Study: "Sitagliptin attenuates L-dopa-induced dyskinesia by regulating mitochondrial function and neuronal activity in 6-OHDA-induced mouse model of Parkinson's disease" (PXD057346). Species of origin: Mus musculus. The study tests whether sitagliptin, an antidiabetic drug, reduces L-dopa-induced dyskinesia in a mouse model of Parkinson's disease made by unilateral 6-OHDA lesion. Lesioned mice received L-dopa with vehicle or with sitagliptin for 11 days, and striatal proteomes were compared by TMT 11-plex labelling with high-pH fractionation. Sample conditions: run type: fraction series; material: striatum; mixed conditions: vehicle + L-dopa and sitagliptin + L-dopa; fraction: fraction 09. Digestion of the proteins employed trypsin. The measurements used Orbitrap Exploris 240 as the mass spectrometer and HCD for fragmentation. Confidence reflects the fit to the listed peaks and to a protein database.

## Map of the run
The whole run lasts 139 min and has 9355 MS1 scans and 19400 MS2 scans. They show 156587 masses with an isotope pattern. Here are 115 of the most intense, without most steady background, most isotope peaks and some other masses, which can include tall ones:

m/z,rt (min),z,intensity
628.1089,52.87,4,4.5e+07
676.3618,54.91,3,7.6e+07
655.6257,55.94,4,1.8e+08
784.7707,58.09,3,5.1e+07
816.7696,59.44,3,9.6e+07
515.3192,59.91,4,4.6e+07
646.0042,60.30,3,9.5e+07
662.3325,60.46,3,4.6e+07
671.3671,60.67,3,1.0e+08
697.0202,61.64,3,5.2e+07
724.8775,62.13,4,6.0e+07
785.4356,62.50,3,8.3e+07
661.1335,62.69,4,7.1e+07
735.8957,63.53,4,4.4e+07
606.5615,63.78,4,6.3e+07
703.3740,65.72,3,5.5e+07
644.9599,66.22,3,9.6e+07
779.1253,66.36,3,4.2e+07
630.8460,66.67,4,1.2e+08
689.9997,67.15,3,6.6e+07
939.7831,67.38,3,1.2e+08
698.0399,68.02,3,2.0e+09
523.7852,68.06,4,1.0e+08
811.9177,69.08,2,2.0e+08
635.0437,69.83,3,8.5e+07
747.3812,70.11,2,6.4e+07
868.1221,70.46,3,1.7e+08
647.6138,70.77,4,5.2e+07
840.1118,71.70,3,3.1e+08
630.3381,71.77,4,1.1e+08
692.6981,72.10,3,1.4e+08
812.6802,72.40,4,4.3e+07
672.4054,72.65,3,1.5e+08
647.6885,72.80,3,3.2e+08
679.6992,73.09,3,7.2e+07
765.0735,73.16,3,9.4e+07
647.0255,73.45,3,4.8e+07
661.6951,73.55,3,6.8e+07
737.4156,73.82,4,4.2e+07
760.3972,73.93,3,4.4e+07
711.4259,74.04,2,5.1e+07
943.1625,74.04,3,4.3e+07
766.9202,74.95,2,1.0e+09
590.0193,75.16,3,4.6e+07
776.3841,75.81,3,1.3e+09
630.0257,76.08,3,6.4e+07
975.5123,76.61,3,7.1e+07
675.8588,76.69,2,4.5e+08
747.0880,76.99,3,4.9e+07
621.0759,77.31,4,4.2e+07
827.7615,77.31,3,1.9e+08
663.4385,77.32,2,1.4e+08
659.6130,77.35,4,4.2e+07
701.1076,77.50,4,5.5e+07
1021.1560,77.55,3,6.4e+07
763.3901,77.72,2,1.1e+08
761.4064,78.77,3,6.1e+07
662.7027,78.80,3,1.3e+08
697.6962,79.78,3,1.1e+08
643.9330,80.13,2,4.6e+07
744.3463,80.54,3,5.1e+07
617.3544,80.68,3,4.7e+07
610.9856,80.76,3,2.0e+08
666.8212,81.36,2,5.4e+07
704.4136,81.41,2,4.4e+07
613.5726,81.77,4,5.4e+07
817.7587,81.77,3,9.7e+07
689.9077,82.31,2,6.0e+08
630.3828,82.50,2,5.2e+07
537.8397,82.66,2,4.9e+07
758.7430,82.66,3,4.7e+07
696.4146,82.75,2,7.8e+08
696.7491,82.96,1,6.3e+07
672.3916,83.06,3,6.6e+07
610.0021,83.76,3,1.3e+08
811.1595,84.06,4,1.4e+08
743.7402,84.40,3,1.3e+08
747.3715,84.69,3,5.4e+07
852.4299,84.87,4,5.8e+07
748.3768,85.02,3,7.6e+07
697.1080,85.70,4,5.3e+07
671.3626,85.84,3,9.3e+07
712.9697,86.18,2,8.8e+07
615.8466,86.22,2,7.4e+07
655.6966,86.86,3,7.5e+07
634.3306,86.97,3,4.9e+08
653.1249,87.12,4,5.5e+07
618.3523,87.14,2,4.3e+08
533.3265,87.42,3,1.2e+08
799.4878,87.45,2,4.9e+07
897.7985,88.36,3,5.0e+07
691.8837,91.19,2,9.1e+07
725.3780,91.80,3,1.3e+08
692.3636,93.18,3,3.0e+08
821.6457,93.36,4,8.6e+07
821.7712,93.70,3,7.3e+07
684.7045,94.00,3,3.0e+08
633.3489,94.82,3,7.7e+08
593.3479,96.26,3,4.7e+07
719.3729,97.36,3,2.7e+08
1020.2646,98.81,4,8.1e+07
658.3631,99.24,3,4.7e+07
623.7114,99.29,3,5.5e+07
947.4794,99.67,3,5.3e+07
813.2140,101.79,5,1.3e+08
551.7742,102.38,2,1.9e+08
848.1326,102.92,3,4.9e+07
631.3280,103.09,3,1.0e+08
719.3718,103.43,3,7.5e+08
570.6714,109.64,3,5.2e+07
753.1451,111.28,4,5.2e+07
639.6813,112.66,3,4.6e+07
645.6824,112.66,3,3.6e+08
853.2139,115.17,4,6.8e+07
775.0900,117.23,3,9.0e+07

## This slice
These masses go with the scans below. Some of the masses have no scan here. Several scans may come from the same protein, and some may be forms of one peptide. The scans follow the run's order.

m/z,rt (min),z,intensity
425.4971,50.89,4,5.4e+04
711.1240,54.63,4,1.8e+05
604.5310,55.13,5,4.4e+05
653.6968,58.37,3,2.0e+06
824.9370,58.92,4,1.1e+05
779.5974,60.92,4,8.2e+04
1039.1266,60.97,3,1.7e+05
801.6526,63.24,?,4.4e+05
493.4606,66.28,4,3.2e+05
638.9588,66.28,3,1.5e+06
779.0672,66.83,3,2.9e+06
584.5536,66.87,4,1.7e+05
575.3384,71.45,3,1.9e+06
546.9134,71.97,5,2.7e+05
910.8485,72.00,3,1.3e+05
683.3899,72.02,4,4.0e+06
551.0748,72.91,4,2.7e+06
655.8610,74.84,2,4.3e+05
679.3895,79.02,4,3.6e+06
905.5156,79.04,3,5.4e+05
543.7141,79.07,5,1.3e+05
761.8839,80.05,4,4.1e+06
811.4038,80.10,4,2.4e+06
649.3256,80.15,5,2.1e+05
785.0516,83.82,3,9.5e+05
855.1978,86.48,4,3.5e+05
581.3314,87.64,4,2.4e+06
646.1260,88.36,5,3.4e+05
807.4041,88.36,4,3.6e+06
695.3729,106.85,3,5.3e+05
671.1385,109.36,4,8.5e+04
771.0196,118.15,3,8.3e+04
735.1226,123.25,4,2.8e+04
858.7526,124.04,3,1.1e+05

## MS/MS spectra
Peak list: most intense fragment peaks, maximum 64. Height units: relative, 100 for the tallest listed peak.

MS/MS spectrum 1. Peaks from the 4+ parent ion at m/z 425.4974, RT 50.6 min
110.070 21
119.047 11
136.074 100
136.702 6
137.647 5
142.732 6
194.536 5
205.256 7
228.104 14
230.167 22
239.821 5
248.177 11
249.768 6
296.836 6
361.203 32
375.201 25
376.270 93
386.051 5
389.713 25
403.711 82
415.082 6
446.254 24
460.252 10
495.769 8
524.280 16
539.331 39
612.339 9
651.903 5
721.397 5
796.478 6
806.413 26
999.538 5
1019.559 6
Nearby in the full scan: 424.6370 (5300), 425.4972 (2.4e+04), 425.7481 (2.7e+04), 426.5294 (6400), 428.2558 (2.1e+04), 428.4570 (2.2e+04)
Shortlist:
* DLLRNHGIAGLYK[TMT6plex]	0.99
Explained peaks: 376.270 y1+, 539.331 y2+, 612.339 b5+, 375.201 b6++, 806.413 b7+, 403.711 b7++, 460.252 b8++, 495.769 b9++, 524.280 b10++, 110.070 Imm-H, 136.074 Imm-Y, 230.167 tag ion

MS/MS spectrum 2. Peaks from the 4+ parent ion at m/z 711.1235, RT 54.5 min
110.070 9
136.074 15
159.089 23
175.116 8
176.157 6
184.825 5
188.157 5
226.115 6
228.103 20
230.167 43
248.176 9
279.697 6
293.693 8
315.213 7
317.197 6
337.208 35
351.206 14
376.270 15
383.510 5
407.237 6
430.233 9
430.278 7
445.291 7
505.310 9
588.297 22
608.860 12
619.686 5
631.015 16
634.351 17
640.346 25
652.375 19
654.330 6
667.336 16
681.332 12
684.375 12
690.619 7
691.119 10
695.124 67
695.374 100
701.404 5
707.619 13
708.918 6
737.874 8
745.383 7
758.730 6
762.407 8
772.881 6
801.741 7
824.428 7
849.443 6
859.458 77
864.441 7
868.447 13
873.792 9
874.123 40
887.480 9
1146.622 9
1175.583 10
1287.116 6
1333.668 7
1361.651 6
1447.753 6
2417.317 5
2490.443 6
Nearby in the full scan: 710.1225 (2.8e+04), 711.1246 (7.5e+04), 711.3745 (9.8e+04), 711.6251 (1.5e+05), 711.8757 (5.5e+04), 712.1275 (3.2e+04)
Shortlist:
* [TMT6plex]-SLRDM[Oxidation]GYGNWISK[TMT6plex]PQEEK[TMT6plex]	0.99
Explained peaks: 376.270 y1+, 505.310 y2+, 634.351 y3+, 762.407 y4+, 859.458 y5+, 430.233 y5++, 608.860 y6++, 652.375 y7++, 708.918 y8++, 887.480 y11++, 317.197 b1+, 430.278 b2+, 293.693 b3++, 701.404 b4+, 351.206 b4++, 745.383 y4-NH3+, 684.375 b4-NH3+, 1175.583 b9-CH4SO+, 1361.651 b10-CH4SO+, 695.124 p-CH4SO++++, 136.074 Imm-Y, 159.089 Imm-W, 230.167 tag ion, 695.374 p-CH4SO++++ isotope

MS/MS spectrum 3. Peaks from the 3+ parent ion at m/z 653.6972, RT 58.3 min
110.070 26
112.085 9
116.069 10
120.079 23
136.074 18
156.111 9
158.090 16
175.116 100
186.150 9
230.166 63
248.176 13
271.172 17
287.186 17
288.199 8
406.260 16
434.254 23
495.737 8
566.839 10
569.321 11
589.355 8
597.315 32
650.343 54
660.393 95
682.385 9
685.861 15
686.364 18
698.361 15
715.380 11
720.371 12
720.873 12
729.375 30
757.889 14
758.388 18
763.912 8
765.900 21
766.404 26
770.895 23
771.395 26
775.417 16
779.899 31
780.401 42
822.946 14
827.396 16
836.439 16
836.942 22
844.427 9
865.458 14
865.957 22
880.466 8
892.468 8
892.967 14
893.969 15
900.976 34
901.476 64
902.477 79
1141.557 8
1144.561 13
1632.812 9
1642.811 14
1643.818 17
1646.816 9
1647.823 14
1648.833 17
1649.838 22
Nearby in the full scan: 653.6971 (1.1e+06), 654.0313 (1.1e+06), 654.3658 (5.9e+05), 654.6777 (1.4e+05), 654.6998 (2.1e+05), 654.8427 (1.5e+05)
Shortlist:
* [TMT6plex]-GFYTEK[TMT6plex]DASTLIR	0.99
Explained peaks: 175.116 y1+, 288.199 y2+, 589.355 y5+, 660.393 y6+, 775.417 y7+, 566.839 y8++, 836.942 y12++, 287.186 b1+, 434.254 b2+, 597.315 b3+, 698.361 b4+, 827.396 b5+, 650.343 b7++, 685.861 b8++, 729.375 b9++, 779.899 b10++, 836.439 b11++, 158.090 y1-NH3+, 271.172 y2-NH3+, 758.388 y7-NH3+, 720.371 b9-H2O++, 770.895 b10-H2O++, 406.260 a2+, 569.321 a3+, 112.085 Imm-R-NH3, 120.079 Imm-F, 136.074 Imm-Y, 230.166 tag ion, 686.364 b8++ isotope, 720.873 b9-H2O++ isotope, 771.395 b10-H2O++ isotope, 780.401 b10++ isotope

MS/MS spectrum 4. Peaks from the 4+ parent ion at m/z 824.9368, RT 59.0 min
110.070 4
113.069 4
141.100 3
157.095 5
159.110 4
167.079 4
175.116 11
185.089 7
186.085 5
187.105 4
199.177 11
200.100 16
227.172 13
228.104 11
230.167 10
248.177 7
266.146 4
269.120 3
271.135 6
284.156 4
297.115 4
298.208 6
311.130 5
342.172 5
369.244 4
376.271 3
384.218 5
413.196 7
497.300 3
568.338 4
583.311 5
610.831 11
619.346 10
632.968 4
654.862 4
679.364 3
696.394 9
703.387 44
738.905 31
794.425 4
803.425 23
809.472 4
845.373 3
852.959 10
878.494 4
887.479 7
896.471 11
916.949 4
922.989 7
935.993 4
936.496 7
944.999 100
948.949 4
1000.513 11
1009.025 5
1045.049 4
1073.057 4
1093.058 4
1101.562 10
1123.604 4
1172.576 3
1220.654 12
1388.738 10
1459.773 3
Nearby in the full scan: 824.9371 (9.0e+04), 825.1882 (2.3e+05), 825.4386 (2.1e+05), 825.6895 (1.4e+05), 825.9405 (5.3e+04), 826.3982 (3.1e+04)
Shortlist:
* ILAAQAQLSAQGGAQPSVEAPAPPRPTATQLTR	0.99
Explained peaks: 175.116 y1+, 887.479 y8+, 619.346 y11++, 654.862 y12++, 703.387 y13++, 738.905 y14++, 803.425 y15++, 852.959 y16++, 896.471 y17++, 944.999 y18++, 1009.025 y19++, 1073.057 y21++, 1101.562 y22++, 1000.513 y30+++, 227.172 b2+, 298.208 b3+, 369.244 b4+, 497.300 b5+, 568.338 b6+, 696.394 b7+, 809.472 b8+, 1123.604 y10-NH3+, 1220.654 y11-NH3+, 610.831 y11-NH3++, 1388.738 y13-NH3+, 1459.773 y14-NH3+, 794.425 y15-H2O++, 935.993 y18-H2O++, 1093.058 y22-NH3++, 679.364 b7-NH3+, 878.494 b9-H2O+, 199.177 a2+, 157.095 int. PS-CO, 159.110 int. SV-CO, 167.079 int. PS-H2O, 185.089 int. PS, 186.085 int. QG, 187.105 int. SV, 200.100 int. AQ, 266.146 int. PAP, 271.135 int. AAQ, 284.156 int. PSV, 342.172 int. AAQA, 384.218 int. LAAQ, 413.196 int. PSVE, 936.496 y18-H2O++ isotope

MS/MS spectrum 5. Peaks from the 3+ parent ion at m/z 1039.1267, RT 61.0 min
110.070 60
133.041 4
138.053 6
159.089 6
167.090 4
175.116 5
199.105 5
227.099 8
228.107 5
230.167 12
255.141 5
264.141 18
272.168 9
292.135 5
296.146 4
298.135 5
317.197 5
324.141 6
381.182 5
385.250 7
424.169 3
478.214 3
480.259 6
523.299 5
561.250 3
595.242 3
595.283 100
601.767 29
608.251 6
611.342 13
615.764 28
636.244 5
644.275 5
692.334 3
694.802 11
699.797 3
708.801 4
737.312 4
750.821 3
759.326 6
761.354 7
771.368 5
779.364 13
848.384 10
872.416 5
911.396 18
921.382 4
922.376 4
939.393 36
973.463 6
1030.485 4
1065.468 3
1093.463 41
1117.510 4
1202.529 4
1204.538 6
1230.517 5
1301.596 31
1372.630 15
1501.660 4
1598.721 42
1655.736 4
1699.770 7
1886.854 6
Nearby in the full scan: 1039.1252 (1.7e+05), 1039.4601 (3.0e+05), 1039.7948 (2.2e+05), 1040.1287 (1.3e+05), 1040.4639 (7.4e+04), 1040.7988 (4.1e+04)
Shortlist:
* [TMT6plex]-SYDPSC[Carbamidomethyl]PGHWTPEAPSSGTTC[Carbamidomethyl]PELPR	0.99
Explained peaks: 175.116 y1+, 272.168 y2+, 385.250 y3+, 611.342 y5+, 771.368 y6+, 872.416 y7+, 973.463 y8+, 1030.485 y9+, 1117.510 y10+, 1204.538 y11+, 1301.596 y12+, 1372.630 y13+, 1501.660 y14+, 1598.721 y15+, 1699.770 y16+, 317.197 b1+, 480.259 b2+, 595.283 b3+, 692.334 b4+, 779.364 b5+, 939.393 b6+, 1093.463 b8+, 1230.517 b9+, 615.764 b9++, 708.801 b10++, 759.326 b11++, 255.141 y2-NH3+, 761.354 b5-H2O+, 921.382 b6-H2O+, 699.797 b10-H2O++, 911.396 a6+, 1065.468 a8+, 1202.529 a9+, 199.105 int. TP, 227.099 int. PE, 292.135 int. PGH, 296.146 int. HW-CO, 298.135 int. PEA, 324.141 int. HW, 478.214 int. PGHW, 636.244 int. PSC[Carbamidomethyl]PGH, 110.070 Imm-H, 133.041 Imm-C(cam), 159.089 Imm-W, 230.167 tag ion

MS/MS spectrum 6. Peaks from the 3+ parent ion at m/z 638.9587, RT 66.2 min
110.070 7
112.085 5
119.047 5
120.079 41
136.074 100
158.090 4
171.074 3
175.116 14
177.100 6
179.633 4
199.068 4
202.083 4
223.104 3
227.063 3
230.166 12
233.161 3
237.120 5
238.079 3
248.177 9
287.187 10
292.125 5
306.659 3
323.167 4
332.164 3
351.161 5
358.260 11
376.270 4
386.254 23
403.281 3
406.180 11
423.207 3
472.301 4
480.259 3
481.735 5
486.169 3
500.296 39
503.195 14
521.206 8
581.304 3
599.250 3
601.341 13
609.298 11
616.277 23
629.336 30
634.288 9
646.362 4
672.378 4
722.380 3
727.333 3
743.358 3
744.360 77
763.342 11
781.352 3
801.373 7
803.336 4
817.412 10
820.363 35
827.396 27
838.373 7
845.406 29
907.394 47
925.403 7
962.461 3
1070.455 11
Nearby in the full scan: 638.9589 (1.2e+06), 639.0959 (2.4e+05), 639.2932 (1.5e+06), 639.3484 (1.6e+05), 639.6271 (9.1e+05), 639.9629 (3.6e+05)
Shortlist:
* [TMT6plex]-GVNEDTYSGFLD[Dehydrated]C[Carbamidomethyl]AR	0.90
Explained peaks: 175.116 y1+, 406.180 y3+, 503.195 y4+, 616.277 y5+, 763.342 y6+, 820.363 y7+, 907.394 y8+, 1070.455 y9+, 287.187 b1+, 386.254 b2+, 500.296 b3+, 629.336 b4+, 744.360 b5+, 845.406 b6+, 158.090 y1-NH3+, 486.169 y4-NH3+, 599.250 y5-NH3+, 803.336 y7-NH3+, 727.333 b5-NH3+, 827.396 b6-H2O+, 358.260 a2+, 472.301 a3+, 601.341 a4+, 817.412 a6+, 292.125 int. SGF, 112.085 Imm-R-NH3, 120.079 Imm-F, 136.074 Imm-Y, 230.166 tag ion

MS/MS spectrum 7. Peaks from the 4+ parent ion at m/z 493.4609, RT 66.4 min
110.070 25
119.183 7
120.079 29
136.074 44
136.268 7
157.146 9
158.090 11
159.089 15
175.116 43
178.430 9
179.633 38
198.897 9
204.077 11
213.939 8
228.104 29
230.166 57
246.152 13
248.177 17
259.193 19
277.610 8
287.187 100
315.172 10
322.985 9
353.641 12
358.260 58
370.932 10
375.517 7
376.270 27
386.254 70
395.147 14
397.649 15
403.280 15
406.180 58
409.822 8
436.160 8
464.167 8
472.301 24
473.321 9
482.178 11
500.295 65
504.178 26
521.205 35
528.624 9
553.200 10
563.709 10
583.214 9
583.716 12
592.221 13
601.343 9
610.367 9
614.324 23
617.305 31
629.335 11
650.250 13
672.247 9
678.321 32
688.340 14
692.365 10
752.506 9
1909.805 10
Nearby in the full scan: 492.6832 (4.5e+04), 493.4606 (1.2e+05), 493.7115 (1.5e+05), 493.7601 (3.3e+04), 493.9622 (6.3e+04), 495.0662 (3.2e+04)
Relative to scan 6, the neutral mass is about 55.96 Da heavier. Shared peaks include that scan's b1+, b2+, b3+, b4+, y1+ and y3+.
Shortlist:
* [TMT6plex]-GVNEDTYSGFLDC[Carbamidomethyl]AR + a calcium ion in place of two protons (+37.947 Da) (site open)	0.90
Explained peaks: 175.116 y1+, 246.152 y2+, 406.180 y3+, 482.178 y8++, 563.709 y9++, 287.187 b1+, 386.254 b2+, 500.295 b3+, 629.335 b4+, 158.090 y1-NH3+, 259.193 a1+, 358.260 a2+, 472.301 a3+, 601.343 a4+, 120.079 Imm-F, 136.074 Imm-Y, 230.166 tag ion

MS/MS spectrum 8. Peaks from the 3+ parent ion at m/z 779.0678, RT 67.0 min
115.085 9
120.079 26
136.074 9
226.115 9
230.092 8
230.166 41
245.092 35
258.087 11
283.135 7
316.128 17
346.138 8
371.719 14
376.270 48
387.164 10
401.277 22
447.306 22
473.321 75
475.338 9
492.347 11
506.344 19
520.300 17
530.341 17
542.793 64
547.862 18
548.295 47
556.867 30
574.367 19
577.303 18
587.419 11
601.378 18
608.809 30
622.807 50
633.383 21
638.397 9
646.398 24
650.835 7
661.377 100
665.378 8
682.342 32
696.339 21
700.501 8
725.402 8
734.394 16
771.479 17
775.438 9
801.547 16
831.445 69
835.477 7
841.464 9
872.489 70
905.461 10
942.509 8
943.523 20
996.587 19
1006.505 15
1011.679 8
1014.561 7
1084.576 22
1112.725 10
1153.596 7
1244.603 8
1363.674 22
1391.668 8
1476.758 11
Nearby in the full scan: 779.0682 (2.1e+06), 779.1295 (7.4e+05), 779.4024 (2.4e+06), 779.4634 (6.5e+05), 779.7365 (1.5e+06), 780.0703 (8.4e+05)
Shortlist:
* [TMT6plex]-LARGDLNDC[Carbamidomethyl]FIPC[Carbamidomethyl]TPK[TMT6plex]	0.99
Explained peaks: 376.270 y1+, 473.321 y2+, 574.367 y3+, 734.394 y4+, 831.445 y5+, 371.719 b5++, 1084.576 b8+, 542.793 b8++, 1244.603 b9+, 622.807 b9++, 1391.668 b10+, 696.339 b10++, 725.402 b5-NH3+, 1363.674 a10+, 120.079 Imm-F, 230.166 tag ion
Likely co-fragmented peptide: [TMT6plex]-K[TMT6plex]LTPITYPQGLAM[Oxidation]AK[TMT6plex] (3+, m/z 779.13): 447.306 y2+, 665.378 y4+, 700.501 b2+, 801.547 b3+, 835.477 y6+, 1011.679 b5+, 1112.725 b6+

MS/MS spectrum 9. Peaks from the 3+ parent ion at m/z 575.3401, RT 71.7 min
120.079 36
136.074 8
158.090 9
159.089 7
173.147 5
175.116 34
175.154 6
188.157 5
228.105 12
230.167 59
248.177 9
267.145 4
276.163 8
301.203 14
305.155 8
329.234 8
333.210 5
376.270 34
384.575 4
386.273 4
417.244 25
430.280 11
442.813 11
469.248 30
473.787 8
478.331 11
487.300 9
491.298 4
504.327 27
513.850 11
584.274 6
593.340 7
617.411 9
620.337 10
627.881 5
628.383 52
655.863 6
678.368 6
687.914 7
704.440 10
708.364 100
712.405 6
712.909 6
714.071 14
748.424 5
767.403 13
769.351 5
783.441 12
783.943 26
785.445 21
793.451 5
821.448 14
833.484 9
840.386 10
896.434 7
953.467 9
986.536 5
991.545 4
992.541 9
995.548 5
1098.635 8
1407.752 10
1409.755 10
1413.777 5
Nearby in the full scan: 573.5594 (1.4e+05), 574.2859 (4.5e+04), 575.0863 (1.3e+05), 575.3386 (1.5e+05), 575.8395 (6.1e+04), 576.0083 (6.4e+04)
Shortlist:
* [TMT6plex]-AIK[TMT6plex]LAANDFFR	0.99
Explained peaks: 175.116 y1+, 469.248 y3+, 584.274 y4+, 769.351 y6+, 840.386 y7+, 953.467 y8+, 655.863 y9++, 712.405 y10++, 301.203 b1+, 386.273 b3++, 442.813 b4++, 478.331 b5++, 513.850 b6++, 628.383 b8++, 158.090 y1-NH3+, 305.155 y2-NH3+, 120.079 Imm-F, 230.167 tag ion, 712.909 y10++ isotope

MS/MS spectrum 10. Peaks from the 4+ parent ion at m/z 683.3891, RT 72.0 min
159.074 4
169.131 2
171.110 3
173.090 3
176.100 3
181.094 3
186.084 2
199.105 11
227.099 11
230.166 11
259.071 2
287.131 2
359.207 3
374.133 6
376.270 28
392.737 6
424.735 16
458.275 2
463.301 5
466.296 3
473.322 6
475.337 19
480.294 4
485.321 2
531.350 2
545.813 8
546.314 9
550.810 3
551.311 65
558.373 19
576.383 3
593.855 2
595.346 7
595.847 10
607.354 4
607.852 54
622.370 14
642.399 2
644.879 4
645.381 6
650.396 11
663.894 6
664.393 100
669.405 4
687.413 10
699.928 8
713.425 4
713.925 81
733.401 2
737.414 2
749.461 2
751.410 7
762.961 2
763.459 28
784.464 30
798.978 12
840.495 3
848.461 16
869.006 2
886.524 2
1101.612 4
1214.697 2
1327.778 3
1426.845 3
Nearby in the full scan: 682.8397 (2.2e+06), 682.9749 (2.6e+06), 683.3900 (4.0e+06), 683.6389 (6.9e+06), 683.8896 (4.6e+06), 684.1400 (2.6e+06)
Shortlist:
* [TMT6plex]-EVNK[TMT6plex]GDILVVATGQPEM[Oxidation]VK[TMT6plex]	0.99
Explained peaks: 376.270 y1+, 475.337 y2+, 622.370 y3+, 751.410 y4+, 848.461 y5+, 424.735 y5++, 359.207 b1+, 458.275 b2+, 1101.612 b6+, 551.311 b6++, 1214.697 b7+, 607.852 b7++, 1327.778 b8+, 664.393 b8++, 1426.845 b9+, 713.925 b9++, 763.459 b10++, 798.978 b11++, 558.373 y3-CH4SO+, 687.413 y4-CH4SO+, 733.401 y4-H2O+, 784.464 y5-CH4SO+, 392.737 y5-CH4SO++, 840.495 b12-H2O++, 869.006 b13-H2O++, 159.074 int. TG, 171.110 int. VA, 173.090 int. AT, 186.084 int. GQ, 199.105 int. PE-CO, 227.099 int. PE, 287.131 int. TGQ, 374.133 int. PEM[Oxidation], 230.166 tag ion

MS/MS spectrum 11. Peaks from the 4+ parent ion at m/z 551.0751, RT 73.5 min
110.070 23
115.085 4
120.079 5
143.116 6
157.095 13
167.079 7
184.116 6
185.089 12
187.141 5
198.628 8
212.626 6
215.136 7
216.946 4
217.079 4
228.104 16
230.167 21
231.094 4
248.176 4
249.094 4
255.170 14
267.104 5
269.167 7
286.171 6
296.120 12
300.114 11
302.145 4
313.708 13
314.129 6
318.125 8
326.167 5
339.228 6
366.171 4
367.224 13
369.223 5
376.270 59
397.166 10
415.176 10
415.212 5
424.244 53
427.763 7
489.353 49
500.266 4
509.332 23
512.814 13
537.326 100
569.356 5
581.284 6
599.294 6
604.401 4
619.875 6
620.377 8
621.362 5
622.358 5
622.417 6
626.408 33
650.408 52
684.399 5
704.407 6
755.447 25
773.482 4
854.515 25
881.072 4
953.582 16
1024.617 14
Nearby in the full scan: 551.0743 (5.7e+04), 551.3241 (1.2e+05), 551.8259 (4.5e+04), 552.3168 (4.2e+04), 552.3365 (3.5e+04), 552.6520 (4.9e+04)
Shortlist:
* [TMT6plex]-HGLLPSETIAVVEHIK[TMT6plex]	0.99
Explained peaks: 376.270 y1+, 489.353 y2+, 626.408 y3+, 313.708 y3++, 755.447 y4+, 854.515 y5+, 427.763 y5++, 953.582 y6+, 1024.617 y7+, 512.814 y7++, 569.356 y8++, 619.875 y9++, 684.399 y10++, 367.224 b1+, 184.116 b1++, 424.244 b2+, 212.626 b2++, 537.326 b3+, 269.167 b3++, 650.408 b4+, 369.223 y4-H2O++, 339.228 a1+, 509.332 a3+, 622.417 a4+, 157.095 int. PS-CO, 167.079 int. PS-H2O, 185.089 int. PS, 187.141 int. TI-CO, 215.136 int. TI, 217.079 int. SE, 231.094 int. ET, 249.094 int. EH-H2O, 267.104 int. EH, 286.171 int. TIA, 296.120 int. PSE-H2O, 300.114 int. SET-H2O, 314.129 int. PSE, 318.125 int. SET, 366.171 int. VEH, 415.176 int. PSET, 415.212 int. ETIA, 599.294 int. PSETIA, 110.070 Imm-H, 230.167 tag ion, 620.377 y9++ isotope

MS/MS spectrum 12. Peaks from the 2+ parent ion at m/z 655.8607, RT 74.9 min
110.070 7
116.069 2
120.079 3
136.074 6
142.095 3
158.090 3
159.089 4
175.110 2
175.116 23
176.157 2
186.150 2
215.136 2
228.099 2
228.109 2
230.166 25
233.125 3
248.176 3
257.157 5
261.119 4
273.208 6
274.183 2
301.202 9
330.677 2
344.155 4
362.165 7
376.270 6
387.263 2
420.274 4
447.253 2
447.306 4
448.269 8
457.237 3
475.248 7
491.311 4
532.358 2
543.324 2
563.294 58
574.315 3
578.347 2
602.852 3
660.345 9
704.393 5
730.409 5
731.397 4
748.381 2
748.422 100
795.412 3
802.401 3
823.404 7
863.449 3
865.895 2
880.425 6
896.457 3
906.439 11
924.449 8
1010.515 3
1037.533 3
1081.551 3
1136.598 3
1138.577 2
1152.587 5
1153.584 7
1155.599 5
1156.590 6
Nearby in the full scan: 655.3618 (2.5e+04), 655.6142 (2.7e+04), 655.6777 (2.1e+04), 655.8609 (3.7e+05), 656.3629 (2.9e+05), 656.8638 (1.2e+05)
Shortlist:
* [TMT6plex]-AFDPYTLVR	0.99
Explained peaks: 175.116 y1+, 274.183 y2+, 387.263 y3+, 748.422 y6+, 863.449 y7+, 1010.515 y8+, 301.202 b1+, 448.269 b2+, 563.294 b3+, 660.345 b4+, 823.404 b5+, 924.449 b6+, 1037.533 b7+, 1136.598 b8+, 158.090 y1-NH3+, 257.157 y2-NH3+, 730.409 y6-H2O+, 731.397 y6-NH3+, 906.439 b6-H2O+, 273.208 a1+, 420.274 a2+, 795.412 a5+, 896.457 a6+, 215.136 int. TL, 233.125 int. PY-CO, 261.119 int. PY, 344.155 int. PYT-H2O, 362.165 int. PYT, 475.248 int. PYTL, 574.315 int. PYTLV, 120.079 Imm-F, 136.074 Imm-Y, 230.166 tag ion

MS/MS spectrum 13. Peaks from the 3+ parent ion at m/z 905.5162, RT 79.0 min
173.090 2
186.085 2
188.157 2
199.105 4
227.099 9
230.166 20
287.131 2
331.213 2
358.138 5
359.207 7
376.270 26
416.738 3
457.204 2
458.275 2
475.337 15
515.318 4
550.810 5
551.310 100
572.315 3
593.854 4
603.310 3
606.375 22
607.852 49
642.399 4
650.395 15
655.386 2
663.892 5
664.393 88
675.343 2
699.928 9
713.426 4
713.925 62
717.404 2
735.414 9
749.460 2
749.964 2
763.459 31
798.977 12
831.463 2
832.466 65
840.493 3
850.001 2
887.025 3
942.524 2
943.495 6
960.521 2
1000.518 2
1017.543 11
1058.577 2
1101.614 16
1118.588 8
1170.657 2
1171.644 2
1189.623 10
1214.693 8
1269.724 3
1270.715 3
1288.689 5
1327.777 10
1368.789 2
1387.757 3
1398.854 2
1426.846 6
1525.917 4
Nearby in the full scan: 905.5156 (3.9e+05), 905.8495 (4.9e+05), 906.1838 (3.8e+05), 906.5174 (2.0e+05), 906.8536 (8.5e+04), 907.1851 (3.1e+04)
Compared with scan 10, this peptide measures about 16.00 Da lighter. Recurring here: that scan's b8+, b8++, b9+, b9++, b10++, b11++, y1+ and y2+. Shifted by that mass, divided by the ion's charge: scan 10's y3+ to 606.375, y4+ to 735.414, y5+ to 832.466, y5++ to 416.738.
Shortlist:
* [TMT6plex]-EVNK[TMT6plex]GDILVVATGQPEMVK[TMT6plex]	0.99
Explained peaks: 376.270 y1+, 475.337 y2+, 606.375 y3+, 735.414 y4+, 832.466 y5+, 416.738 y5++, 960.521 y6+, 1017.543 y7+, 1118.588 y8+, 1189.623 y9+, 1288.689 y10+, 1387.757 y11+, 359.207 b1+, 458.275 b2+, 572.315 b3+, 1101.614 b6+, 551.310 b6++, 1214.693 b7+, 607.852 b7++, 1327.777 b8+, 664.393 b8++, 1426.846 b9+, 713.925 b9++, 1525.917 b10+, 763.459 b10++, 798.977 b11++, 717.404 y4-H2O+, 943.495 y6-NH3+, 1000.518 y7-NH3+, 655.386 b8-H2O++, 840.493 b12-H2O++, 331.213 a1+, 1398.854 a9+, 173.090 int. AT, 186.085 int. GQ, 199.105 int. PE-CO, 227.099 int. PE, 287.131 int. TGQ, 358.138 int. PEM, 457.204 int. PEMV, 230.166 tag ion

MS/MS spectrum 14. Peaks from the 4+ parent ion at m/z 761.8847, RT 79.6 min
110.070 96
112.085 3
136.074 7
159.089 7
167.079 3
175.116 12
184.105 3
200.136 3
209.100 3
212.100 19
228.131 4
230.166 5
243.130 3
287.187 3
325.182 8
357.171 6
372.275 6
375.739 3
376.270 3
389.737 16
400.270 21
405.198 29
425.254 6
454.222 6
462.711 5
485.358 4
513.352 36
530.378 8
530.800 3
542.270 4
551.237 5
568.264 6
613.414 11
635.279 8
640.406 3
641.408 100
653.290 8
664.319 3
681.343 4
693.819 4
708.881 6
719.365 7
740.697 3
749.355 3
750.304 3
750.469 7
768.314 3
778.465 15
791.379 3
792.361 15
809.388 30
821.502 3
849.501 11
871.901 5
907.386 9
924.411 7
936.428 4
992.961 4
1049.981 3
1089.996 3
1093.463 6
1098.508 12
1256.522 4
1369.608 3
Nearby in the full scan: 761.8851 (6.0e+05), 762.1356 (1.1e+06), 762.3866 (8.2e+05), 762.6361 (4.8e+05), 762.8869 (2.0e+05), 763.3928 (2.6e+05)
Shortlist:
* [TMT6plex]-GIIQHAPNLENIELYWN[Deamidated]SYNNRR	0.99
Explained peaks: 175.116 y1+, 809.388 y6+, 405.198 y6++, 924.411 y7+, 462.711 y7++, 693.819 y10++, 871.901 y13++, 936.428 y14++, 992.961 y15++, 1049.981 y16++, 1098.508 y17++, 287.187 b1+, 400.270 b2+, 513.352 b3+, 641.408 b4+, 778.465 b5+, 389.737 b5++, 849.501 b6+, 425.254 b6++, 530.800 b8++, 708.881 b11++, 542.270 y4-NH3+, 791.379 y6-H2O+, 792.361 y6-NH3+, 907.386 y7-NH3+, 1093.463 y8-NH3+, 1256.522 y9-NH3+, 1369.608 y10-NH3+, 1089.996 y17-NH3++, 372.275 a2+, 485.358 a3+, 613.414 a4+, 750.469 a5+, 821.502 a6+, 184.105 int. PN-CO, 200.136 int. NL-CO, 209.100 int. HA, 212.100 int. PN, 228.131 int. NL, 243.130 int. LE, 325.182 int. PNL, 357.171 int. NLE, 454.222 int. PNLE, 568.264 int. PNLEN, 681.343 int. PNLENI, 110.070 Imm-H, 112.085 Imm-R-NH3, 136.074 Imm-Y, 159.089 Imm-W, 230.166 tag ion

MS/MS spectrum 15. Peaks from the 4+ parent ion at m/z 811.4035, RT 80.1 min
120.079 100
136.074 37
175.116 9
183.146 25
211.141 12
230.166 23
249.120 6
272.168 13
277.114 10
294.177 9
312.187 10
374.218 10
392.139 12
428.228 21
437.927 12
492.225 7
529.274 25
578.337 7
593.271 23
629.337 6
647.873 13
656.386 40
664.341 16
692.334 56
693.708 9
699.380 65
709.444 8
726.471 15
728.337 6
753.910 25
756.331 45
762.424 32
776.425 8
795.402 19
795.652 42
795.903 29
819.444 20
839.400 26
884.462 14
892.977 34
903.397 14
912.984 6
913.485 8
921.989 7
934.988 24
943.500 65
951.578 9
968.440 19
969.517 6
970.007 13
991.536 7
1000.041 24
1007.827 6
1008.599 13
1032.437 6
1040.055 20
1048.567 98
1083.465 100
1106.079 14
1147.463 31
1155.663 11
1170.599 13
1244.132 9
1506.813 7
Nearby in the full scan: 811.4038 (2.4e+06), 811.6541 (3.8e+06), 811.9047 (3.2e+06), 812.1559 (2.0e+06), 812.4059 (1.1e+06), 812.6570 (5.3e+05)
Shortlist:
* [TMT6plex]-M[Oxidation]DTYFEDPLTFNPDRFGPGAPK[TMT6plex]PR	0.99
Explained peaks: 175.116 y1+, 272.168 y2+, 726.471 y4+, 951.578 y7+, 1008.599 y8+, 1155.663 y9+, 578.337 y9++, 656.386 y10++, 437.927 y10+++, 762.424 y12++, 819.444 y13++, 892.977 y14++, 943.500 y15++, 629.337 y15+++, 1000.041 y16++, 1048.567 y17++, 699.380 y17+++, 1106.079 y18++, 1170.599 y19++, 1244.132 y20++, 492.225 b2+, 593.271 b3+, 756.331 b4+, 903.397 b5+, 1032.437 b6+, 1147.463 b7+, 709.444 y4-NH3+, 647.873 y10-NH3++, 1506.813 y12-NH3+, 753.910 y12-NH3++, 884.462 y14-NH3++, 934.988 y15-NH3++, 991.536 y16-NH3++, 1040.055 y17-NH3++, 428.228 b2-CH4SO+, 529.274 b3-CH4SO+, 692.334 b4-CH4SO+, 839.400 b5-CH4SO+, 968.440 b6-CH4SO+, 1083.465 b7-CH4SO+, 728.337 a4+, 795.402 p-CH4SO++++, 183.146 int. PL-CO, 211.141 int. PL, 249.120 int. TF, 277.114 int. FE, 294.177 int. PLT-H2O, 312.187 int. PLT, 392.139 int. FED, 120.079 Imm-F, 136.074 Imm-Y, 230.166 tag ion, 795.652 p-CH4SO++++ isotope, 795.903 p-CH4SO++++ 2nd isotope

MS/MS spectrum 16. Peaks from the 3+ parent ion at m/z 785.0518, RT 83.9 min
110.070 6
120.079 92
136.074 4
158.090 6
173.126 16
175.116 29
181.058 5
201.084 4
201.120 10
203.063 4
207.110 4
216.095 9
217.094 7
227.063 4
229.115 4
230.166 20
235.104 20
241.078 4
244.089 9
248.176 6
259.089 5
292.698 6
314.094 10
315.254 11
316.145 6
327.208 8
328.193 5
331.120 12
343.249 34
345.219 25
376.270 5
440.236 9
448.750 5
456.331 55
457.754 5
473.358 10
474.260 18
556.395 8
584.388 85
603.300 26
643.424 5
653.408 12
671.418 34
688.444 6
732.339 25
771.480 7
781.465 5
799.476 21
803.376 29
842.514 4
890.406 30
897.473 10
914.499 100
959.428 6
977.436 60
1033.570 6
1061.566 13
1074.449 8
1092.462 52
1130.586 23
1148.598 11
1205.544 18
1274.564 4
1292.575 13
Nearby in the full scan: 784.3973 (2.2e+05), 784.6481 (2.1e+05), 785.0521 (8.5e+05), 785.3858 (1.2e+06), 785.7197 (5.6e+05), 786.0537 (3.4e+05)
Shortlist:
* [TMT6plex]-ILQSQDFSLDSSAEEEGLR	0.99
Explained peaks: 175.116 y1+, 345.219 y3+, 474.260 y4+, 603.300 y5+, 732.339 y6+, 803.376 y7+, 890.406 y8+, 977.436 y9+, 1092.462 y10+, 1205.544 y11+, 1292.575 y12+, 343.249 b1+, 456.331 b2+, 584.388 b3+, 671.418 b4+, 799.476 b5+, 914.499 b6+, 1061.566 b7+, 1148.598 b8+, 158.090 y1-NH3+, 327.208 y3-H2O+, 328.193 y3-NH3+, 959.428 y9-H2O+, 1074.449 y10-H2O+, 1274.564 y12-H2O+, 653.408 b4-H2O+, 781.465 b5-H2O+, 897.473 b6-NH3+, 1130.586 b8-H2O+, 315.254 a1+, 556.395 a3+, 643.424 a4+, 771.480 a5+, 1033.570 a7+, 173.126 int. SL-CO, 201.084 int. AE, 201.120 int. SL, 203.063 int. DS, 207.110 int. FS-CO, 216.095 int. QS, 217.094 int. FS-H2O, 229.115 int. LD, 235.104 int. FS, 241.078 int. EE-H2O, 244.089 int. QD, 259.089 int. EE, 316.145 int. SLD, 331.120 int. SQD, 120.079 Imm-F, 230.166 tag ion

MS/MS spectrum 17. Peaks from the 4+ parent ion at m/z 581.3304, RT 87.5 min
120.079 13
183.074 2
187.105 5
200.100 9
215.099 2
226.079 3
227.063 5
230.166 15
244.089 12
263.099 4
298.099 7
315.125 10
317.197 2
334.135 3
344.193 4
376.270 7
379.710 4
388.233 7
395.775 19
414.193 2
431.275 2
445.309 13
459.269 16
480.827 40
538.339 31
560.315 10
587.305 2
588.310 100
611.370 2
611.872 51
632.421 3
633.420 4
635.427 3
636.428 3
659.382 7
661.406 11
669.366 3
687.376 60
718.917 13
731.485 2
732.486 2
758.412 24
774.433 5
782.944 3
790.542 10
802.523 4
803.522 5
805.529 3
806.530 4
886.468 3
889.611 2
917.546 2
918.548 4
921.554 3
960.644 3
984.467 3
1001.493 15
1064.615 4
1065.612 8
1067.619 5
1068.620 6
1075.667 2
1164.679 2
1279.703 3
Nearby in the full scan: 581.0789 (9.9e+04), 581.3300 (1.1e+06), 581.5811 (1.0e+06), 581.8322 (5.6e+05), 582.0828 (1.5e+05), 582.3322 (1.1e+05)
Shortlist:
* [TMT6plex]-SAAEVAQDVFDAVGK[TMT6plex]K[TMT6plex]	0.99
Explained peaks: 376.270 y1+, 790.542 y3+, 395.775 y3++, 889.611 y4+, 445.309 y4++, 960.644 y5+, 480.827 y5++, 1075.667 y6+, 538.339 y6++, 611.872 y7++, 661.406 y8++, 718.917 y9++, 782.944 y10++, 317.197 b1+, 388.233 b2+, 459.269 b3+, 588.310 b4+, 687.376 b5+, 758.412 b6+, 886.468 b7+, 1001.493 b8+, 774.433 y10-NH3++, 669.366 b5-H2O+, 984.467 b8-NH3+, 431.275 a3+, 560.315 a4+, 659.382 a5+, 187.105 int. DV-CO, 200.100 int. AQ, 215.099 int. DV, 244.089 int. QD, 263.099 int. FD, 315.125 int. AQD, 334.135 int. FDA, 414.193 int. VAQD, 120.079 Imm-F, 230.166 tag ion

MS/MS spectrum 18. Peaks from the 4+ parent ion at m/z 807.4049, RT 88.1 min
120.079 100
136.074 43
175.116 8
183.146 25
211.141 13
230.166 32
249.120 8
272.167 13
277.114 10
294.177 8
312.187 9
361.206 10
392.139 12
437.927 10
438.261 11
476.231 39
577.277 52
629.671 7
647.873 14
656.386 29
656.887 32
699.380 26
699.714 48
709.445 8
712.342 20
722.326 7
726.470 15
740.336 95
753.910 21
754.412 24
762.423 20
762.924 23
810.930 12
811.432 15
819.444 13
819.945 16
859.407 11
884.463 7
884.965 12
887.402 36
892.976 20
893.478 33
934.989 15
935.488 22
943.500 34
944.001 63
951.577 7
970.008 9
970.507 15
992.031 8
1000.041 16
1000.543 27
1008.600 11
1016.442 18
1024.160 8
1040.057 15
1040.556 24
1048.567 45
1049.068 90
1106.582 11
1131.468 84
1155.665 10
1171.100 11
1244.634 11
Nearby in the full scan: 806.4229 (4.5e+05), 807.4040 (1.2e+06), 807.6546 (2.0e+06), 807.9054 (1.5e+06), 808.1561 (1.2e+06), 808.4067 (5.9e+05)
Against scan 15, this peptide measures about 15.99 Da lighter. Recurring here: scan 15's y10+++, y12++, y13++, y14++, y15++, y16++, y17++ and y17+++. Shifted by that mass: that scan's b2+ to 476.231, b3+ to 577.277, b4+ to 740.336, b5+ to 887.402, b6+ to 1016.442.
Shortlist:
* [TMT6plex]-MDTYFEDPLTFNPDRFGPGAPK[TMT6plex]PR	0.99
Explained peaks: 175.116 y1+, 272.167 y2+, 726.470 y4+, 951.577 y7+, 1008.600 y8+, 1155.665 y9+, 656.386 y10++, 437.927 y10+++, 762.423 y12++, 819.444 y13++, 892.976 y14++, 943.500 y15++, 1000.041 y16++, 1048.567 y17++, 699.380 y17+++, 361.206 b1+, 476.231 b2+, 577.277 b3+, 740.336 b4+, 887.402 b5+, 1016.442 b6+, 1131.468 b7+, 709.445 y4-NH3+, 647.873 y10-NH3++, 753.910 y12-NH3++, 810.930 y13-NH3++, 884.463 y14-NH3++, 934.989 y15-NH3++, 1040.057 y17-NH3++, 722.326 b4-H2O+, 712.342 a4+, 859.407 a5+, 183.146 int. PL-CO, 211.141 int. PL, 249.120 int. TF, 277.114 int. FE, 294.177 int. PLT-H2O, 312.187 int. PLT, 392.139 int. FED, 120.079 Imm-F, 136.074 Imm-Y, 230.166 tag ion, 438.261 y10+++ isotope, 656.887 y10++ isotope, 699.714 y17+++ isotope, 754.412 y12-NH3++ isotope, 762.924 y12++ isotope, 811.432 y13-NH3++ isotope, 819.945 y13++ isotope, 884.965 y14-NH3++ isotope, 893.478 y14++ isotope, 935.488 y15-NH3++ isotope, 944.001 y15++ isotope, 1000.543 y16++ isotope, 1040.556 y17-NH3++ isotope, 1049.068 y17++ isotope

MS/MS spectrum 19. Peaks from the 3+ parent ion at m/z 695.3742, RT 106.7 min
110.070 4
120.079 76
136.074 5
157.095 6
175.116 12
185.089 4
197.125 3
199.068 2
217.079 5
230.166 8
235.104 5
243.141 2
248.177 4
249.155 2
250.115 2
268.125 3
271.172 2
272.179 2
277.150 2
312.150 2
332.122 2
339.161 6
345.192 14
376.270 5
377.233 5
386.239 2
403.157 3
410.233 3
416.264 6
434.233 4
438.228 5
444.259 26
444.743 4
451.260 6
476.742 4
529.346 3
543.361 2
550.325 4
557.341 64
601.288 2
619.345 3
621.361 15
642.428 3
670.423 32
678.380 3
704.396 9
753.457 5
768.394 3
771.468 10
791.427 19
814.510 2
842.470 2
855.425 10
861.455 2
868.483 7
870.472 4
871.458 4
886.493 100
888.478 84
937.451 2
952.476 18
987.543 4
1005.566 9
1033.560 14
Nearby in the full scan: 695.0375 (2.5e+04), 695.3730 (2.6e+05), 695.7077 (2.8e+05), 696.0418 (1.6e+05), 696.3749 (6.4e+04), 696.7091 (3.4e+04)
Shortlist:
* [TMT6plex]-DVLLTDFVPSM[Oxidation]AVYIR	0.99
Explained peaks: 175.116 y1+, 451.260 y3+, 550.325 y4+, 621.361 y5+, 768.394 y6+, 855.425 y7+, 952.476 y8+, 476.742 y8++, 345.192 b1+, 444.259 b2+, 557.341 b3+, 670.423 b4+, 771.468 b5+, 886.493 b6+, 1033.560 b7+, 271.172 y2-NH3+, 434.233 y3-NH3+, 704.396 y6-CH4SO+, 791.427 y7-CH4SO+, 888.478 y8-CH4SO+, 444.743 y8-CH4SO++, 987.543 y9-CH4SO+, 861.455 y15-H2O++, 753.457 b5-H2O+, 868.483 b6-H2O+, 416.264 a2+, 529.346 a3+, 642.428 a4+, 1005.566 a7+, 157.095 int. PS-CO, 185.089 int. PS, 197.125 int. VP, 199.068 int. TD-H2O, 217.079 int. TD, 249.155 int. YI-CO, 277.150 int. YI, 332.122 int. PSM[Oxidation], 403.157 int. PSM[Oxidation]A, 120.079 Imm-F, 136.074 Imm-Y, 230.166 tag ion

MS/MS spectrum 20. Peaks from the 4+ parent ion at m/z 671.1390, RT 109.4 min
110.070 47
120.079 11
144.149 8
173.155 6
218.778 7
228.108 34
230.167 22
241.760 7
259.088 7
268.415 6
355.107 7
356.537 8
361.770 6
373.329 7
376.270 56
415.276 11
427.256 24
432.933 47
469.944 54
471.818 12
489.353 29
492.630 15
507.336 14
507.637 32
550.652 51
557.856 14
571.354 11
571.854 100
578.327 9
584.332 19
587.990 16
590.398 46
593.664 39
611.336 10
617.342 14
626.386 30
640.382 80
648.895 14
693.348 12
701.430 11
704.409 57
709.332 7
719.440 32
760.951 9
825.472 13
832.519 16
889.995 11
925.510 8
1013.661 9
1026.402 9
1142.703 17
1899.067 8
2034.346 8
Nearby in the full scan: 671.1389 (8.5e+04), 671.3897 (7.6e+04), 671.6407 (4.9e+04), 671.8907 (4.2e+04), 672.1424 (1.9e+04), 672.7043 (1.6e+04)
Shortlist:
* [TMT6plex]-LK[TMT6plex]EIAEHQLEEALETLK[TMT6plex]	0.99
Explained peaks: 376.270 y1+, 489.353 y2+, 590.398 y3+, 719.440 y4+, 832.519 y5+, 415.276 b3++, 471.818 b4++, 1013.661 b5+, 507.336 b5++, 1142.703 b6+, 571.854 b6++, 640.382 b7++, 427.256 b7+++, 704.409 b8++, 469.944 b8+++, 760.951 b9++, 507.637 b9+++, 825.472 b10++, 550.652 b10+++, 889.995 b11++, 593.664 b11+++, 925.510 b12++, 617.342 b12+++, 701.430 y4-H2O+, 259.088 int. EE, 110.070 Imm-H, 230.167 tag ion

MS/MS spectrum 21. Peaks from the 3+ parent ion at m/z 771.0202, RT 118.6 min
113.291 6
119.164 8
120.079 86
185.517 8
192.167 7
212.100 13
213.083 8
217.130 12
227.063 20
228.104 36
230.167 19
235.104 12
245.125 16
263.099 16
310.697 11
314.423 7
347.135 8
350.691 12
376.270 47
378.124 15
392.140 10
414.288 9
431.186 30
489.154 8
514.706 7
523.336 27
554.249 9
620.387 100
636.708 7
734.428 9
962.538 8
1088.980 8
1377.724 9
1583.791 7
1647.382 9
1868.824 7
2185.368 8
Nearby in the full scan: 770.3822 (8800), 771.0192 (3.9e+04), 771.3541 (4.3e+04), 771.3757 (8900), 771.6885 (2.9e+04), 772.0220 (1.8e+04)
Shortlist:
* [Acetyl]-SDFDSNPFADPDLNNPFK[TMT6plex]	0.90
Explained peaks: 376.270 y1+, 523.336 y2+, 620.387 y3+, 310.697 y3++, 734.428 y4+, 392.140 b3+, 227.063 b2-H2O+, 489.154 b4-H2O+, 212.100 int. NP, 213.083 int. DP, 217.130 int. PF-CO, 235.104 int. DF-CO, 245.125 int. PF, 263.099 int. DF, 378.124 int. DFD, 431.186 int. PFAD, 554.249 int. PDLNN, 120.079 Imm-F, 230.167 tag ion

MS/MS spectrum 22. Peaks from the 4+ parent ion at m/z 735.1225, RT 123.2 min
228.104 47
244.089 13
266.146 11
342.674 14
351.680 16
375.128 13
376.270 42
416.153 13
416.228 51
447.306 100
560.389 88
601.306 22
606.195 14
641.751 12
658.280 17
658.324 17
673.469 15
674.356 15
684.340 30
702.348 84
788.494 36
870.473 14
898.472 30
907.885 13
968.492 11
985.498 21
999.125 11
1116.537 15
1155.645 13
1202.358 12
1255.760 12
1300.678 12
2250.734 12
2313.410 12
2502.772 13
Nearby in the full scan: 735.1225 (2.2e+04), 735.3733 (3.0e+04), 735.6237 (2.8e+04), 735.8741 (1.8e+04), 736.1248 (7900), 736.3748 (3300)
Shortlist:
* [TMT6plex]-ADGQTPVSMQDMLTC[Carbamidomethyl]ATIDILAK[TMT6plex]	0.99
Explained peaks: 376.270 y1+, 447.306 y2+, 560.389 y3+, 673.469 y4+, 788.494 y5+, 416.228 b2+, 601.306 b4+, 702.348 b5+, 898.472 b7+, 985.498 b8+, 1116.537 b9+, 684.340 b5-H2O+, 674.356 a5+, 870.473 a7+, 244.089 int. QD, 375.128 int. MQD, 658.280 int. PVSMQD

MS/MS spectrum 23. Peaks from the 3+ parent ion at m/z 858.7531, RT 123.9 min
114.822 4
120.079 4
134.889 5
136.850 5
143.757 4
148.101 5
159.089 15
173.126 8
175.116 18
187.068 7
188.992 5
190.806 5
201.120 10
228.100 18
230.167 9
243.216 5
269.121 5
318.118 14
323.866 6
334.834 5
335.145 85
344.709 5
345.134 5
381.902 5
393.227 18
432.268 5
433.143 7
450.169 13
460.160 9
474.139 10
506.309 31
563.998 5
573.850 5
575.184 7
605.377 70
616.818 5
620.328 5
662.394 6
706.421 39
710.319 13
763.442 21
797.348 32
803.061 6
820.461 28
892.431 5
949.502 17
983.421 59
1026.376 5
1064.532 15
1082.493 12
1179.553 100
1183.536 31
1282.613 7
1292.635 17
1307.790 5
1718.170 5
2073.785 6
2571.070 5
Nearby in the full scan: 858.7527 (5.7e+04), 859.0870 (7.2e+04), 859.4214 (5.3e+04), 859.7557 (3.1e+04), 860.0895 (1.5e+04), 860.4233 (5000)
Shortlist:
* [TMT6plex]-YIVTGGEDDLVTVWSFLDC[Carbamidomethyl]R	0.99
Explained peaks: 175.116 y1+, 335.145 y2+, 450.169 y3+, 710.319 y5+, 797.348 y6+, 983.421 y7+, 1082.493 y8+, 1183.536 y9+, 1282.613 y10+, 393.227 b1+, 506.309 b2+, 605.377 b3+, 706.421 b4+, 763.442 b5+, 820.461 b6+, 949.502 b7+, 1064.532 b8+, 1179.553 b9+, 1292.635 b10+, 318.118 y2-NH3+, 433.143 y3-NH3+, 173.126 int. VT-CO, 187.068 int. GE, 201.120 int. VT, 345.134 int. TGGE, 120.079 Imm-F, 159.089 Imm-W, 230.167 tag ion

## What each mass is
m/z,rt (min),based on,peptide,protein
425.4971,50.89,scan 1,DLLRNHGIAGLYK[TMT6plex],Slc25a22
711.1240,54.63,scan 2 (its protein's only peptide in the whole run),[TMT6plex]-SLRDM[Oxidation]GYGNWISK[TMT6plex]PQEEK[TMT6plex],Adar (rests on one peptide)
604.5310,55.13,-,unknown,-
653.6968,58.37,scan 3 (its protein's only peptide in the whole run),[TMT6plex]-GFYTEK[TMT6plex]DASTLIR,Camk1d (rests on one peptide)
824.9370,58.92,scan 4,ILAAQAQLSAQGGAQPSVEAPAPPRPTATQLTR,Slc25a22
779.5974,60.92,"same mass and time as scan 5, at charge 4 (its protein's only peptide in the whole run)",[TMT6plex]-SYDPSC[Carbamidomethyl]PGHWTPEAPSSGTTC[Carbamidomethyl]PELPR,Nol3 (rests on one peptide)
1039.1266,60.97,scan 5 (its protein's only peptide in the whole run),[TMT6plex]-SYDPSC[Carbamidomethyl]PGHWTPEAPSSGTTC[Carbamidomethyl]PELPR,Nol3 (rests on one peptide)
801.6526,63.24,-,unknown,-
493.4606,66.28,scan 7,"[TMT6plex]-GVNEDTYSGFLDC[Carbamidomethyl]AR, carrying a calcium ion in place of two protons (+37.947 Da) at an undetermined site",Slc25a22
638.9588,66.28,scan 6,[TMT6plex]-GVNEDTYSGFLD[Dehydrated]C[Carbamidomethyl]AR,Slc25a22
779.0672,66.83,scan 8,[TMT6plex]-LARGDLNDC[Carbamidomethyl]FIPC[Carbamidomethyl]TPK[TMT6plex],Mthfd1
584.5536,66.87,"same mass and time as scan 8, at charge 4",[TMT6plex]-LARGDLNDC[Carbamidomethyl]FIPC[Carbamidomethyl]TPK[TMT6plex],Mthfd1
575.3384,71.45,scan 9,[TMT6plex]-AIK[TMT6plex]LAANDFFR,Slc25a22
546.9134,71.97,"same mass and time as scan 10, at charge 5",[TMT6plex]-EVNK[TMT6plex]GDILVVATGQPEM[Oxidation]VK[TMT6plex],Mthfd1
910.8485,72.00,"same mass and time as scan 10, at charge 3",[TMT6plex]-EVNK[TMT6plex]GDILVVATGQPEM[Oxidation]VK[TMT6plex],Mthfd1
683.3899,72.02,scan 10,[TMT6plex]-EVNK[TMT6plex]GDILVVATGQPEM[Oxidation]VK[TMT6plex],Mthfd1
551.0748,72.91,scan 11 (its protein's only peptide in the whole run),[TMT6plex]-HGLLPSETIAVVEHIK[TMT6plex],Plpbp (rests on one peptide)
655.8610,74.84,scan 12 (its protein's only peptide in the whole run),[TMT6plex]-AFDPYTLVR,Syngr1 (rests on one peptide)
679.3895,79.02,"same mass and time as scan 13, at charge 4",[TMT6plex]-EVNK[TMT6plex]GDILVVATGQPEMVK[TMT6plex],Mthfd1
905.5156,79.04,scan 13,[TMT6plex]-EVNK[TMT6plex]GDILVVATGQPEMVK[TMT6plex],Mthfd1
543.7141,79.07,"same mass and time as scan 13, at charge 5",[TMT6plex]-EVNK[TMT6plex]GDILVVATGQPEMVK[TMT6plex],Mthfd1
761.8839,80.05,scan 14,[TMT6plex]-GIIQHAPNLENIELYWN[Deamidated]SYNNRR,Ndrg2
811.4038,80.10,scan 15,[TMT6plex]-M[Oxidation]DTYFEDPLTFNPDRFGPGAPK[TMT6plex]PR,Cyp46a1
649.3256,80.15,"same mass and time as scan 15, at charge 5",[TMT6plex]-M[Oxidation]DTYFEDPLTFNPDRFGPGAPK[TMT6plex]PR,Cyp46a1
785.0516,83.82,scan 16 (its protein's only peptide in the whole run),[TMT6plex]-ILQSQDFSLDSSAEEEGLR,Eeig2 (rests on one peptide)
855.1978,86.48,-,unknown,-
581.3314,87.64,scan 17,[TMT6plex]-SAAEVAQDVFDAVGK[TMT6plex]K[TMT6plex],Dhrs7b
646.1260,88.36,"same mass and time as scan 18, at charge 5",[TMT6plex]-MDTYFEDPLTFNPDRFGPGAPK[TMT6plex]PR,Cyp46a1
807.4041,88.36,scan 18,[TMT6plex]-MDTYFEDPLTFNPDRFGPGAPK[TMT6plex]PR,Cyp46a1
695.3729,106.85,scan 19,[TMT6plex]-DVLLTDFVPSM[Oxidation]AVYIR,Dhrs7b
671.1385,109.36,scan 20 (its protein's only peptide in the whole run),[TMT6plex]-LK[TMT6plex]EIAEHQLEEALETLK[TMT6plex],Bicd1 (rests on one peptide)
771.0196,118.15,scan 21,[Acetyl]-SDFDSNPFADPDLNNPFK[TMT6plex],Scamp1
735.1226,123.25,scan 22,[TMT6plex]-ADGQTPVSMQDMLTC[Carbamidomethyl]ATIDILAK[TMT6plex],Cyp46a1
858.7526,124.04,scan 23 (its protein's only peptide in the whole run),[TMT6plex]-YIVTGGEDDLVTVWSFLDC[Carbamidomethyl]R,Wdr20 (rests on one peptide)

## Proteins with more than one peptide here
- Scans 1, 4, 6, 7 and 9: 4 peptides of Mitochondrial glutamate carrier 1 (Slc25a22, Q9D6M3). These scans cover residues 81-91, 143-188 and 259-273 of its 323 residues.
- Scans 8, 10 and 13: 2 peptides of C-1-tetrahydrofolate synthase, cytoplasmic (Mthfd1, Q922D8). These scans cover residues 135-150 and 205-223 of its 935 residues.
- Scans 15, 18 and 22: 2 peptides of Cholesterol 24-hydroxylase (Cyp46a1, Q9WVK8). These scans cover residues 172-194 and 401-424 of its 500 residues.
- Scans 17 and 19: 2 peptides of Dehydrogenase/reductase SDR family member 7B (Dhrs7b, Q99J47). These scans cover residues 266-281 and 284-299 of its 323 residues.